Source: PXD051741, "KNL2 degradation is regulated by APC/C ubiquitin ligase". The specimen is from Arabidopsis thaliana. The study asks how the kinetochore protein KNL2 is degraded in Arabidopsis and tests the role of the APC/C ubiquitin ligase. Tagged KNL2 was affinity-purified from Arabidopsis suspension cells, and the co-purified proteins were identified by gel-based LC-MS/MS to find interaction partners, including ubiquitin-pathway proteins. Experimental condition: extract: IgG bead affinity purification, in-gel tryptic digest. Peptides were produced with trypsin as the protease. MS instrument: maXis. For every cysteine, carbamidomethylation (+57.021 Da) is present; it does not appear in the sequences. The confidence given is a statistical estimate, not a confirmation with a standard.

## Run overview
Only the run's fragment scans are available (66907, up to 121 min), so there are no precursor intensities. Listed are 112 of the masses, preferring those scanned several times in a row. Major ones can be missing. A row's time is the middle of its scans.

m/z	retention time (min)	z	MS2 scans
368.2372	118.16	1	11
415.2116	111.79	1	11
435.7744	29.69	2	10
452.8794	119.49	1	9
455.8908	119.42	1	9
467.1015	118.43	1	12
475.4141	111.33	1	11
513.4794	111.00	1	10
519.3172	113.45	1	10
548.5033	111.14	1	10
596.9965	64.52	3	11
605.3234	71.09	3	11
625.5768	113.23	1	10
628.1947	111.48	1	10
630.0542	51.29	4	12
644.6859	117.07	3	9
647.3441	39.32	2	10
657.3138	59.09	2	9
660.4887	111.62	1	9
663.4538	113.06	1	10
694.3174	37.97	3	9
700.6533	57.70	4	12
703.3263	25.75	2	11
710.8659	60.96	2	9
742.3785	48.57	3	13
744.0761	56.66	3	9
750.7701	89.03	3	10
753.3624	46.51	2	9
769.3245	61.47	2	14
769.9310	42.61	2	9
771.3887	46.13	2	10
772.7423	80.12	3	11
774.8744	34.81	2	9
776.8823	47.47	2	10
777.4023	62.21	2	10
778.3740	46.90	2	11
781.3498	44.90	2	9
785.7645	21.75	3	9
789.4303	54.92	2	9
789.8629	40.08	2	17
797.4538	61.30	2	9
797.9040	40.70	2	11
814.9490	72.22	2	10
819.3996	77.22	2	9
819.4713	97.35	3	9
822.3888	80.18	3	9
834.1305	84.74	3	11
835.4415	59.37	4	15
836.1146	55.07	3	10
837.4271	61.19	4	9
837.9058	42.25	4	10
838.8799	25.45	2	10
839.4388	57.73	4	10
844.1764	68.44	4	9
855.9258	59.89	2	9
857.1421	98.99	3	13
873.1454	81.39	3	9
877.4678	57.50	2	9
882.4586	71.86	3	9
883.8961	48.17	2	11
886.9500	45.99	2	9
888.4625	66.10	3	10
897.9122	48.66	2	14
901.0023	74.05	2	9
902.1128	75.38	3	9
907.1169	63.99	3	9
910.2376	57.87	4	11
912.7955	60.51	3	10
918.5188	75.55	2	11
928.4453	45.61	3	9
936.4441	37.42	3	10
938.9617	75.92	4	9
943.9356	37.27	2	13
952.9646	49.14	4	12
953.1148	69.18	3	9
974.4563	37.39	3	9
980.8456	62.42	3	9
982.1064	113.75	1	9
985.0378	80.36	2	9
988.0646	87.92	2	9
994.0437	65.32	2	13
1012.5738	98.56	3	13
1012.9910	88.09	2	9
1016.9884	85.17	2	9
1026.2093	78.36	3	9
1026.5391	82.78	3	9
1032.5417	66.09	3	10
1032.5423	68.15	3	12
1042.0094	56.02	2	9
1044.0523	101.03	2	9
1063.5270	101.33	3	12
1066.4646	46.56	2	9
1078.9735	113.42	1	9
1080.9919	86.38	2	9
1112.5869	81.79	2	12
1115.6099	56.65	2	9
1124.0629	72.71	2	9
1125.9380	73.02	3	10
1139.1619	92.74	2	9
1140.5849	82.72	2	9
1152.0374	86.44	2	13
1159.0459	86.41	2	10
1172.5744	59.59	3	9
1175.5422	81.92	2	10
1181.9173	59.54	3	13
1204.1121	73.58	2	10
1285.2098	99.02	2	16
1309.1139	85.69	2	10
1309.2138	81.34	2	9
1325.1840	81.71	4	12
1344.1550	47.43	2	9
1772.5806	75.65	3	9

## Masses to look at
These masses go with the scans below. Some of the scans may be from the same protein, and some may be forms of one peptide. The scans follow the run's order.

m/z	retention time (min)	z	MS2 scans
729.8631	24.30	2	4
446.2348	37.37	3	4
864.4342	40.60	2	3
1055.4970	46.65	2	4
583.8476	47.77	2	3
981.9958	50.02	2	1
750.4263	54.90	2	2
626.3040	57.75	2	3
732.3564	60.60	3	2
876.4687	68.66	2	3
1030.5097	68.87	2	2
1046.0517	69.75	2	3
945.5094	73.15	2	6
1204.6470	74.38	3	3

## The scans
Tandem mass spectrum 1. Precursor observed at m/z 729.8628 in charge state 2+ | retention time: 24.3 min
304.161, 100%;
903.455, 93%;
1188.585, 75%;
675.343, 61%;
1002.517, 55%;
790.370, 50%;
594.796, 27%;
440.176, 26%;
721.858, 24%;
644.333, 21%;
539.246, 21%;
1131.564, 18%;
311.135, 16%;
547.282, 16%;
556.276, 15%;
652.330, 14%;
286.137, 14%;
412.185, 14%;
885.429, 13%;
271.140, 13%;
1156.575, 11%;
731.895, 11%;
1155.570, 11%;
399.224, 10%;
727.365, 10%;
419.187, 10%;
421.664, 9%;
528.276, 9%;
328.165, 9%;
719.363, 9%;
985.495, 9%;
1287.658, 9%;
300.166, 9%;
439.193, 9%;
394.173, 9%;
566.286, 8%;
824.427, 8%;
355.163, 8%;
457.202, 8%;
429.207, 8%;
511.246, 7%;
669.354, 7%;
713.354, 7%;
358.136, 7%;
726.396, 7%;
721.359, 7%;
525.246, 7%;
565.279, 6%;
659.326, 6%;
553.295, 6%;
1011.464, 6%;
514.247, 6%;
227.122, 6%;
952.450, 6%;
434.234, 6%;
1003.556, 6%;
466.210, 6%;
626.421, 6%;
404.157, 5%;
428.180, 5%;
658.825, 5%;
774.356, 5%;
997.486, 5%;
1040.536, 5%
Ranking:
1. GNVGEVLDQKDER - almost certain, 99%
Fragment assignments: 304.16: y2+, 903.46: y7+, 1188.59: y10+, 675.34: y5+, 1002.52: y8+, 790.37: y6+, 594.80: y10++, 440.18: b5-NH3+, 644.33: y11++, 539.25: b6-NH3+, 1131.56: y9+, 311.14: b4-NH3+, 547.28: y4+, 556.28: b6+, 652.33: b7-NH3+, 885.43: y7-H2O+, 271.14: b3+, 1156.58: b11+ 13C, 1155.57: b11+, 399.22: int(GEVL), 419.19: y3+, 528.28: a6+, 328.17: b4+, 985.50: y8-NH3+, 1287.66: y11+, 300.17: a4+, 439.19: b5-H2O+, 566.29: y9++, 457.20: b5+, 429.21: a5+, 669.35: b7+, 721.36: p-NH3++, 1040.54: b10+

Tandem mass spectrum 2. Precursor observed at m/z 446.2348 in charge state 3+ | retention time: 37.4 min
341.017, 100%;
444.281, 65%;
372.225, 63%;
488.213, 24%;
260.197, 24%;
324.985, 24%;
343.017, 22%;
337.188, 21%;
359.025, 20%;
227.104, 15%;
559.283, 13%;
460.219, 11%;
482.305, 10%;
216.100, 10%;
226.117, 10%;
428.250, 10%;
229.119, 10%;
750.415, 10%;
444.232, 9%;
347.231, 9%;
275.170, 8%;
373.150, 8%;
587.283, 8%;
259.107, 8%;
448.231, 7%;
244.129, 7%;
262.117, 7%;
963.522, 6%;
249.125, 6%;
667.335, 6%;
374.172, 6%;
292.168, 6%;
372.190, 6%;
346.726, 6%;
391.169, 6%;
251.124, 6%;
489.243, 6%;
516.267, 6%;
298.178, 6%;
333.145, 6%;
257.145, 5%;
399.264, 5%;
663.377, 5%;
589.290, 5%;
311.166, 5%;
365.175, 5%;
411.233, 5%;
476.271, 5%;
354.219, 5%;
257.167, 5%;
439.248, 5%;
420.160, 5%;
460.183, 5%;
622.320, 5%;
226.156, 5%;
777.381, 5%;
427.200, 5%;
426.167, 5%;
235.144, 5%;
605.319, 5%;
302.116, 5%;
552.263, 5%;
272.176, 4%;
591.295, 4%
Ranking:
1. PEFNVSYKPQK - almost certain, 99%
Fragment assignments: 372.23: y3+, 488.21: b4+, 227.10: b2+, 460.22: a4+, 750.42: y6+, 275.17: y2+, 587.28: b5+, 963.52: y8+, 374.17: b3+, 663.38: y5+

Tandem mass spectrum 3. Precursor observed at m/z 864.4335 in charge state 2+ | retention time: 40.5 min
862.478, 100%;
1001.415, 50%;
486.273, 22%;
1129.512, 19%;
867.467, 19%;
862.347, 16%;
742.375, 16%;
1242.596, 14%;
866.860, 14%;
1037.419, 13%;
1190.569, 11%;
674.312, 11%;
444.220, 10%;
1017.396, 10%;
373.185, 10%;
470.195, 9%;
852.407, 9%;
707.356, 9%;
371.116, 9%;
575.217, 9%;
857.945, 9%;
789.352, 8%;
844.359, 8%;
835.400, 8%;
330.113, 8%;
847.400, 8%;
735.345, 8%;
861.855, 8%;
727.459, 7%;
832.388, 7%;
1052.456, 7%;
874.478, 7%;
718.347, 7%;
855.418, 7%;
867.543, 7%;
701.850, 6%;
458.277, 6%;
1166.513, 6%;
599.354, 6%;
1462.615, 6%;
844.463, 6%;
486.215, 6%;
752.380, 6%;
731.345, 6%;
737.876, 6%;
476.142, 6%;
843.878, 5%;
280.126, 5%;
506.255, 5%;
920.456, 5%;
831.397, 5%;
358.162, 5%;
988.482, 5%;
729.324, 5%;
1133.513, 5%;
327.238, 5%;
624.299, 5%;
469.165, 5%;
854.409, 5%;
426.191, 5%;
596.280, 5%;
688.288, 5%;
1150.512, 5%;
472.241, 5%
Ranking:
1. MLAGLLKPDDTEGPDR - almost certain, 99%
Fragment assignments: 1001.42: y9+, 486.27: b5+, 1129.51: y10+, 742.38: y14++, 1242.60: y11+, 674.31: y6+, 444.22: y4+, 373.19: b4+, 789.35: y7+, 727.46: b7+, 855.42: p-H2O++, 458.28: a5+, 599.35: b6+

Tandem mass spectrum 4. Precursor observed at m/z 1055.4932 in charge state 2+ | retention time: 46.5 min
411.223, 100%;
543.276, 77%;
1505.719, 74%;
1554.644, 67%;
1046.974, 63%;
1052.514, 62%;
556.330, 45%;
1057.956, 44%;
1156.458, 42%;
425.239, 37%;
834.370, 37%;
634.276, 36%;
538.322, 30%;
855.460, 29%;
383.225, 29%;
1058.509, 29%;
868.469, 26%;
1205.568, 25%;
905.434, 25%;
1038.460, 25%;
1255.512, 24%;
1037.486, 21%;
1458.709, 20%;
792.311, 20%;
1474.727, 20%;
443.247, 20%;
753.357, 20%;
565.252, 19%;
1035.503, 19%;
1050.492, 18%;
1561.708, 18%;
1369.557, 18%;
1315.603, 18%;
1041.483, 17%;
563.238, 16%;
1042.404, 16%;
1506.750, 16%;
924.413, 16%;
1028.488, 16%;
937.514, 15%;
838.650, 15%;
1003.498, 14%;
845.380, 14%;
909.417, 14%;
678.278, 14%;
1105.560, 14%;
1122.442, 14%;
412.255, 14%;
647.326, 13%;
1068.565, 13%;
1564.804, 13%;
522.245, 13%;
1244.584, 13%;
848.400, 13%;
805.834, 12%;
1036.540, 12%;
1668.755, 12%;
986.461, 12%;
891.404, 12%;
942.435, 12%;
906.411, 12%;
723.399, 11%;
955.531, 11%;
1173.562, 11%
Ranking:
1. EVTLLGQNVNSYNDDSADR - highly likely, 90%
Fragment assignments: 1554.64: y14+, 1046.97: p-NH3++, 556.33: b5+, 1156.46: y10+, 425.24: b4-H2O+, 834.37: y15++, 538.32: b5-H2O+, 855.46: b8+, 1255.51: y11+, 792.31: y7+, 443.25: b4+, 1369.56: y12+, 563.24: y5+, 1042.40: y9+, 937.51: b9-NH3+, 678.28: y6+, 412.26: int(LLGQ), 1068.57: b10+, 723.40: b7-H2O+

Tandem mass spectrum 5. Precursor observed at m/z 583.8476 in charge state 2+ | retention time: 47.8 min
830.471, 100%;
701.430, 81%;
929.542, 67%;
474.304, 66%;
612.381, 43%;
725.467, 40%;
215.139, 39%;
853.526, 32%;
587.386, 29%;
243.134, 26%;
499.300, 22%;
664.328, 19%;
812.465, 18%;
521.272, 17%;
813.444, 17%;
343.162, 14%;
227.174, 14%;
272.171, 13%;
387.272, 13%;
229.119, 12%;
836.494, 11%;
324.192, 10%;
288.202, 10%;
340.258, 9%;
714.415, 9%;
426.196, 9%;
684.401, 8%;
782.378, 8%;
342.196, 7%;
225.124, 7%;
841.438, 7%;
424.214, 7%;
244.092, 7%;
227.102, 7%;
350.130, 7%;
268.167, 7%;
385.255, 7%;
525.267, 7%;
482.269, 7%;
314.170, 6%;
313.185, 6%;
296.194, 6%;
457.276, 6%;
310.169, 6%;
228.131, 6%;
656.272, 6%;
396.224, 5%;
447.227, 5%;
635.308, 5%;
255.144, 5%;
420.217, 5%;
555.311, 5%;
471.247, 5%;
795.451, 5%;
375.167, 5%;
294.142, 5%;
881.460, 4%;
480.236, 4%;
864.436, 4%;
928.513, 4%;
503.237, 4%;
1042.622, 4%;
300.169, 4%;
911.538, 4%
Ranking:
1. EAIQIINLPR - highly likely, 95%
Fragment assignments: 612.38: y5+, 725.47: y6+, 853.53: y7+, 499.30: y4+, 272.17: y2+, 836.49: y7-NH3+, 424.21: b4-H2O+, 385.26: y3+, 482.27: y4-NH3+, 314.17: b3+, 313.19: int(AIQ), 255.14: y2-NH3+, 555.31: b5+

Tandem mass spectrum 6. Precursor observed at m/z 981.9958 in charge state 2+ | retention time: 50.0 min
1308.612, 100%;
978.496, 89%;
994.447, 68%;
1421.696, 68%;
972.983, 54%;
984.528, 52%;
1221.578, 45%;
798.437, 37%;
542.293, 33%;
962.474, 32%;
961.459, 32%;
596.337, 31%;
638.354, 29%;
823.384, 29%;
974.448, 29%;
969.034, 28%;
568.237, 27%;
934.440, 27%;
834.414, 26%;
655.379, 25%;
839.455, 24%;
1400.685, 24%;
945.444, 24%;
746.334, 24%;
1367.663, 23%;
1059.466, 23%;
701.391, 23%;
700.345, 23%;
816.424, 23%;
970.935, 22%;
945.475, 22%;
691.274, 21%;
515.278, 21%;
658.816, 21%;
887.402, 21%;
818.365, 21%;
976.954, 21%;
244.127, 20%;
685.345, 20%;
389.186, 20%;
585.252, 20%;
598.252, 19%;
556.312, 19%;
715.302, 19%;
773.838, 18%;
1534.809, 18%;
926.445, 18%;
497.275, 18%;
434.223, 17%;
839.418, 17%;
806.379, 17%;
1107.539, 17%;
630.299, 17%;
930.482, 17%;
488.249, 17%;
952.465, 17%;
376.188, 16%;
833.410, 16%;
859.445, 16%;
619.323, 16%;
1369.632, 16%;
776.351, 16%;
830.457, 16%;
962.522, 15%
Ranking:
1. VNSQLISNICTDALSAEK - highly likely, 90%
Fragment assignments: 1308.61: y12+, 994.45: y9+, 1421.70: y13+, 972.98: p-H2O++, 1221.58: y11+, 542.29: b5+, 638.35: b6-NH3+, 834.41: y8+, 655.38: b6+, 816.42: y8-H2O+, 434.22: y4+, 839.42: b8-NH3+, 1107.54: y10+

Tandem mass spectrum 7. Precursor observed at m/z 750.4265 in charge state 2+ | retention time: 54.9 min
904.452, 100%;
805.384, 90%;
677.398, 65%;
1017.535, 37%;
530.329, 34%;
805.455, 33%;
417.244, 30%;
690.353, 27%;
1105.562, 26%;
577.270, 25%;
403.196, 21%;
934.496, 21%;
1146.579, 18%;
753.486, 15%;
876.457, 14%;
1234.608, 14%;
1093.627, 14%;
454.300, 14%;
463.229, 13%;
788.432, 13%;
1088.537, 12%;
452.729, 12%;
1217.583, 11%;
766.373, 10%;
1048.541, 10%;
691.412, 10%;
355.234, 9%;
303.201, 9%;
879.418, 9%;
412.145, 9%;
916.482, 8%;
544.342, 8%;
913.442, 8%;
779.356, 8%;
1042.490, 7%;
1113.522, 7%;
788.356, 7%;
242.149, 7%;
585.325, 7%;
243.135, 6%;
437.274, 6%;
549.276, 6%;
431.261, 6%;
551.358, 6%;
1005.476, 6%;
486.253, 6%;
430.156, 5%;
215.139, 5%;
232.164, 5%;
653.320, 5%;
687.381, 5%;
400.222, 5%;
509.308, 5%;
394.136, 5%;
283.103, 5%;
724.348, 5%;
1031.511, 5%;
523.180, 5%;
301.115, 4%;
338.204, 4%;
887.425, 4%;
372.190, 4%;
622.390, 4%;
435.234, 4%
Ranking:
1. GTVLDVKPSPVVAAF - about even, 45%
Fragment assignments: 1093.63: b11+, 585.33: b6+, 486.25: b5+

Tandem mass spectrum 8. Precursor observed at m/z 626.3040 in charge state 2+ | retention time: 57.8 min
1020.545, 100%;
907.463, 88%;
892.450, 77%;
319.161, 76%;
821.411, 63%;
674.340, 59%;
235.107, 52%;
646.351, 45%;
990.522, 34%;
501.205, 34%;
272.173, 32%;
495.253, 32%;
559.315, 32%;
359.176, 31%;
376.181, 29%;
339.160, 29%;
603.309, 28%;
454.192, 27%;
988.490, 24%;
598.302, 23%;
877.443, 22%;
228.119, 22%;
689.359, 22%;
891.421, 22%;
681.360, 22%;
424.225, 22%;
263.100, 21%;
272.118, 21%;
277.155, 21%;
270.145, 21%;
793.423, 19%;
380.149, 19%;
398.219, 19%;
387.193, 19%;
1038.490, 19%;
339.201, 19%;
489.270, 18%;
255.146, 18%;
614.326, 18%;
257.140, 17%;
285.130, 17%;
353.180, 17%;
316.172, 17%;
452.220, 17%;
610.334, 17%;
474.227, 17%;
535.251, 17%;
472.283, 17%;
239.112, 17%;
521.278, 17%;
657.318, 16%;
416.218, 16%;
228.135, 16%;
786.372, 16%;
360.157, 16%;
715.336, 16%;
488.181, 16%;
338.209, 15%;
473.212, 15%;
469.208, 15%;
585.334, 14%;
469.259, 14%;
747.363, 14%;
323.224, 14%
Ranking:
1. DFPAFANLGN[+0.9840]GK - highly likely, 95%
Fragment assignments: 892.45: y9+, 319.16: y3+, 821.41: y8+, 674.34: y7+, 235.11: a2+, 495.25: y10++, 376.18: y4+, 603.31: y6+, 263.10: b2+, 489.27: y5+, 614.33: int(PAFANL), 657.32: y7-NH3+, 360.16: b3+

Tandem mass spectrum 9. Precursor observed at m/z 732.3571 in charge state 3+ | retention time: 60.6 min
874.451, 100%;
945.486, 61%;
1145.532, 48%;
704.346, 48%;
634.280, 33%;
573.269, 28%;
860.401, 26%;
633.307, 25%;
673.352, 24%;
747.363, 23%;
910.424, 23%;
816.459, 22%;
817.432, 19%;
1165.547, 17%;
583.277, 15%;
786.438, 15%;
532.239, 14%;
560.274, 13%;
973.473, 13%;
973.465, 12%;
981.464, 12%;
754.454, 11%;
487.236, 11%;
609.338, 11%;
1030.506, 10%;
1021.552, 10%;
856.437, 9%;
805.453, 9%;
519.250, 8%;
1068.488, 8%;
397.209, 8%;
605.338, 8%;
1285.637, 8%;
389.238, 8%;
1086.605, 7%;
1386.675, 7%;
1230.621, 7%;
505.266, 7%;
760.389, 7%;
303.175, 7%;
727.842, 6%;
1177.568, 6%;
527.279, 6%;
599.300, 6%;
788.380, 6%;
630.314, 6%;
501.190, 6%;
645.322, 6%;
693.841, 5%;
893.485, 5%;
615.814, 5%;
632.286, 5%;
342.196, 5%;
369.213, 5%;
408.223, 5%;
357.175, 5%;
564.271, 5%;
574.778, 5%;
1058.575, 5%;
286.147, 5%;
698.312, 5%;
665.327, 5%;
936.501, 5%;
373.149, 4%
Ranking:
1. PADIYLIDEPSAYLDSEQR - almost certain, 99%
Fragment assignments: 634.28: y5+, 673.35: b6+, 747.36: y6+, 910.42: y7+, 1165.55: y10+, 583.28: y10++, 786.44: b7+, 560.27: b5+, 981.46: y8+, 1030.51: b9+, 519.25: y4+, 1068.49: y9+, 397.21: b4+, 1285.64: b12+, 505.27: int(DIYL), 303.18: y2+, 369.21: a4+, 286.15: y2-NH3+

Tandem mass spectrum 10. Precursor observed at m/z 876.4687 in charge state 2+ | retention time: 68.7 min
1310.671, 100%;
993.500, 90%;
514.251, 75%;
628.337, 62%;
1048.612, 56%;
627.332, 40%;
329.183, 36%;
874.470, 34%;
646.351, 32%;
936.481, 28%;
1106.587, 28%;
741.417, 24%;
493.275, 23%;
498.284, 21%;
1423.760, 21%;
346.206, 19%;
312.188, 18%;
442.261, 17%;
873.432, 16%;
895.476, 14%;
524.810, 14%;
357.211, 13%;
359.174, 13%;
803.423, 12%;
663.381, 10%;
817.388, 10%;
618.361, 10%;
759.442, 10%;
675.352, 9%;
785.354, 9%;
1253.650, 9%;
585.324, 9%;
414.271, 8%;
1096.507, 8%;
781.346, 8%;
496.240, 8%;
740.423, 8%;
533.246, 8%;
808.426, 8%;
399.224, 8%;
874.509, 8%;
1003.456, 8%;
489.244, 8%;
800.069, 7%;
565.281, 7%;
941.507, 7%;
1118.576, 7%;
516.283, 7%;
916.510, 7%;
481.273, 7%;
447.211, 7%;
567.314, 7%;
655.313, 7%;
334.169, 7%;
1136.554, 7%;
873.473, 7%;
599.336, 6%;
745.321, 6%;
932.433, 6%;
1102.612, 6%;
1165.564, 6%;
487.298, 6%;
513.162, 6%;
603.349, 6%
Ranking:
1. NTLLGFLGGSEGLFAQK - almost certain, 98%
Fragment assignments: 1310.67: y13+, 993.50: y10+, 628.34: b6-H2O+, 627.33: y12++, 329.18: b3+, 646.35: b6+, 936.48: y9+, 1106.59: y11+, 741.42: b7-H2O+, 493.28: y4+, 1423.76: y14+, 346.21: y3+, 442.26: b4+, 663.38: y6+, 618.36: a6+, 759.44: b7+, 1253.65: y12+, 414.27: a4+, 481.27: b5-H2O+, 873.47: b9+

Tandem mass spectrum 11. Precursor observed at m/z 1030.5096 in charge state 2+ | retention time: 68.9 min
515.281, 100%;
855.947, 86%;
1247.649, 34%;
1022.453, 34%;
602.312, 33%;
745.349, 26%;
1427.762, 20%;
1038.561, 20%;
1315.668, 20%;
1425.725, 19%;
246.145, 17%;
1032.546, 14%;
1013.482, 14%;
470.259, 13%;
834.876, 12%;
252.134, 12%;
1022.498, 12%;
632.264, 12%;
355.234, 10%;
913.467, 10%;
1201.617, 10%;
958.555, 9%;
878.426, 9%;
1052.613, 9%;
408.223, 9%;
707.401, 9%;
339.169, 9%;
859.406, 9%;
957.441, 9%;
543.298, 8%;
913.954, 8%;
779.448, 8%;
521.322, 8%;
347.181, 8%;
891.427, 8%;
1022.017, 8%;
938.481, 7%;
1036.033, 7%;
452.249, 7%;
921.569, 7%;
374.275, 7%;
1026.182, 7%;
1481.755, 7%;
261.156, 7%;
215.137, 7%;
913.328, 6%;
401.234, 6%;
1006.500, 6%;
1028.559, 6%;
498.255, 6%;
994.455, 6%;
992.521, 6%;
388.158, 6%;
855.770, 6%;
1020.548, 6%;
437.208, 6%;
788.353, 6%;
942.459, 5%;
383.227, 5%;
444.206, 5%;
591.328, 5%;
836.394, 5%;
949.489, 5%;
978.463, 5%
Ranking:
1. FSDPGQLNYPSFSVLFGGK - almost certain, 99%
Fragment assignments: 855.95: y16++, 1022.45: b9+, 745.35: b7+, 1038.56: y10+, 1315.67: y12+, 632.26: b6+, 913.47: y17++, 1201.62: y11+, 408.22: y4+, 707.40: y7+, 859.41: b8+, 261.16: y3+, 994.46: a9+, 1020.55: y10-H2O+

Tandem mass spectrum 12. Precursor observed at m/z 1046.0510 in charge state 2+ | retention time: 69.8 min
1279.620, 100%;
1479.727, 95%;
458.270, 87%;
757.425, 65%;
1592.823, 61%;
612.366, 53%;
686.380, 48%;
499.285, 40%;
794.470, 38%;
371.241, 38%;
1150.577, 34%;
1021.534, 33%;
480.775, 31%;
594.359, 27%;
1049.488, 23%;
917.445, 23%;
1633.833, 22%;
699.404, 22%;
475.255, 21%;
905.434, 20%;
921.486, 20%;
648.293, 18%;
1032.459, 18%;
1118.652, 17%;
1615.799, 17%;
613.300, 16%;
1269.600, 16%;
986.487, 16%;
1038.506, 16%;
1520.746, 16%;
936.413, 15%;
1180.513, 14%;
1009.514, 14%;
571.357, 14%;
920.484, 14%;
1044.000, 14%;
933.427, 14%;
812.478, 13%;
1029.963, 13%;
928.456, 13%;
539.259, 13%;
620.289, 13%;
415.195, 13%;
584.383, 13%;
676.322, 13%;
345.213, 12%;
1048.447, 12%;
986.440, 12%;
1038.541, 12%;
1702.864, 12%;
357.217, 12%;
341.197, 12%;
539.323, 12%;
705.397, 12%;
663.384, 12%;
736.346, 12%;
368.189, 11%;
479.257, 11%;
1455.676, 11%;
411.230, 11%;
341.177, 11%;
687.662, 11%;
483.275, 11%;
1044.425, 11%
Ranking:
1. GINTLLSLEETYADISPVR - almost certain, 99%
Fragment assignments: 1279.62: y11+, 1479.73: y13+, 458.27: y4+, 757.43: y7+, 1592.82: y14+, 612.37: b6+, 686.38: y6+, 499.29: b5+, 794.47: b8-H2O+, 371.24: y3+, 1150.58: y10+, 1021.53: y9+, 594.36: b6-H2O+, 1633.83: b15+, 699.40: b7+, 1615.80: b15-H2O+, 1520.75: b14+, 571.36: y5+, 920.48: y8+, 812.48: b8+, 1702.86: b16-H2O+, 368.19: b4-H2O+

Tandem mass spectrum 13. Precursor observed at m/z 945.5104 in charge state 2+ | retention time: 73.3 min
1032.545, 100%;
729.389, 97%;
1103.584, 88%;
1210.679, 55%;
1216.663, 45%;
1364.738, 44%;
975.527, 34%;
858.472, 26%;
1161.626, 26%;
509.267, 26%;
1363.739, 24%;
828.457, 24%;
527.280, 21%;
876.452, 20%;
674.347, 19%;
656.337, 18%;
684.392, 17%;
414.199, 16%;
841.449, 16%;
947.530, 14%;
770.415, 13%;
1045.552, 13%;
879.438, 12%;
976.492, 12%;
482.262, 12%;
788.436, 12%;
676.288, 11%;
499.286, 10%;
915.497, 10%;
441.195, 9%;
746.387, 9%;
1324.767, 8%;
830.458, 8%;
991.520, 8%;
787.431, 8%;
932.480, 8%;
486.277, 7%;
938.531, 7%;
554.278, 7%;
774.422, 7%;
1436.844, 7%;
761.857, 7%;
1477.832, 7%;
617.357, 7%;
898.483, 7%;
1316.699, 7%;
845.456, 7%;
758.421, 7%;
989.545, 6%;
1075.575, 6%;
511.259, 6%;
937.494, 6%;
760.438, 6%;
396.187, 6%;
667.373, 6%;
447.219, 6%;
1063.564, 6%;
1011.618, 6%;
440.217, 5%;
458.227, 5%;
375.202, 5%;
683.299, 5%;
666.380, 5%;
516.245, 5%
Ranking:
1. EGINIFLAGFVPTENLR - almost certain, 99%
Fragment assignments: 1032.55: y9+, 729.39: y6+, 1103.58: y10+, 1216.66: y11+, 975.53: y8+, 858.47: b8+, 1161.63: b11+, 509.27: b5-H2O+, 1363.74: y12+, 828.46: y7+, 527.28: b5+, 674.35: b6+, 656.34: b6-H2O+, 414.20: b4+, 841.45: b8-NH3+, 770.42: b7-NH3+, 499.29: a5+, 915.50: b9+, 787.43: b7+, 396.19: b4-H2O+, 458.23: int(TENL), 375.20: int(NIF)

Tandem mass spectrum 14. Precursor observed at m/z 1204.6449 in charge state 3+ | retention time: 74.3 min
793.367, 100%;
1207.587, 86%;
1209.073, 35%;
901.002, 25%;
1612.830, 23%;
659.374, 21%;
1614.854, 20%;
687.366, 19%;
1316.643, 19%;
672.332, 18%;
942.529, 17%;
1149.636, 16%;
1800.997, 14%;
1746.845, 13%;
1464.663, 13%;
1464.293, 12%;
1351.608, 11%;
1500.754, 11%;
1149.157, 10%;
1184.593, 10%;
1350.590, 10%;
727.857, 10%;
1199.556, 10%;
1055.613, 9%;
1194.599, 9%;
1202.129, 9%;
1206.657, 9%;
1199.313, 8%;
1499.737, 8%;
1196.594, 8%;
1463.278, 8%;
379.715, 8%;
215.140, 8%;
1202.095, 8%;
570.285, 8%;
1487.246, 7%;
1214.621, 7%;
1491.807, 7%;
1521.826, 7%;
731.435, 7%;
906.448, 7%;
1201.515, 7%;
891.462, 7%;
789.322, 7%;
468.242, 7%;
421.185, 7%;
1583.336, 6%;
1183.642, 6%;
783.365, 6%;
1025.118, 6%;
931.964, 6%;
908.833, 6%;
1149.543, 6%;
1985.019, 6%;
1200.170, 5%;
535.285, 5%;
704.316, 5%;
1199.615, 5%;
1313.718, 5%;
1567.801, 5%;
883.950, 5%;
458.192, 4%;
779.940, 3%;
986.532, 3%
Ranking:
1. GPNTVTPEILKPDVIGPGVNILAGWSDAIGPTGLDK - about even, 60%
Fragment assignments: 1614.85: b16-NH3+, 687.37: y7+, 1316.64: y13+, 1464.29: y29-H2O++, 1500.75: y15+, 1463.28: b29++, 570.29: b6+, 1491.81: b30++, 1521.83: y30++, 891.46: b9-H2O+, 1313.72: b26++, 986.53: y10+
Looks chimeric with: VLDALFPSVLGGTCAIPGAFGCGK, charge 2, m/z 1204.11; its peaks: 421.19: y4+, 659.37: b6+, 793.37: y8+, 906.45: y9+, 942.53: b9+, 1055.61: b10+

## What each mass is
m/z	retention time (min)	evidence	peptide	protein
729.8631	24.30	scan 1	GNVGEVLDQKDER	ABCE2
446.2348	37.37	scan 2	PEFNVSYKPQK	ABCE2
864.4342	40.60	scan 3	MLAGLLKPDDTEGPDR	ABCE2
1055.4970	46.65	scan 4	EVTLLGQNVNSYNDDSADR	At4g36390
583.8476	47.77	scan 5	EAIQIINLPR	ABCE2
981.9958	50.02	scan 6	VNSQLISNICTDALSAEK	PFP-ALPHA2
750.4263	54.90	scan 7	GTVLDVKPSPVVAAF (only a guess)	SBT1.8, if the peptide is right
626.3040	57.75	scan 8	DFPAFANLGN[+0.9840]GK	SBT1.8
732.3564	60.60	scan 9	PADIYLIDEPSAYLDSEQR	ABCE2
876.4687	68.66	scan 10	NTLLGFLGGSEGLFAQK	PFP-ALPHA2
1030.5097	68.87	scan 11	FSDPGQLNYPSFSVLFGGK	SBT1.8
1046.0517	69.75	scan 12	GINTLLSLEETYADISPVR	At4g36390
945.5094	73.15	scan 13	EGINIFLAGFVPTENLR	ABCE2
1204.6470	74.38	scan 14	GPNTVTPEILKPDVIGPGVNILAGWSDAIGPTGLDK (uncertain)	SBT1.8, if the peptide is right

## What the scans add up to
- Scans 1, 2, 3, 5, 9 and 13: 6 peptides of ABC transporter E family member 2 (ABCE2, Q8LPJ4). These scans cover residues 68-77, 182-194, 307-323, 393-408, 411-421 and 485-503 of its 605 residues.
- Scans 4 and 12: 2 peptides of CDK5RAP1-like protein (At4g36390, Q8H0V1). These scans cover residues 262-280 and 334-352 of its 640 residues.
- Scans 6 and 10: 2 peptides of Pyrophosphate--fructose 6-phosphate 1-phosphotransferase subunit alpha 2 (PFP-ALPHA2, Q9C9K3). These scans cover residues 119-135 and 240-257 of its 617 residues.
- Scans 8 and 11: 2 peptides of Subtilisin-like protease SBT1.8 (SBT1.8, Q9ZUF6). These scans cover residues 336-347 and 646-664 of its 754 residues. Scans 7 and 14 may belong here too.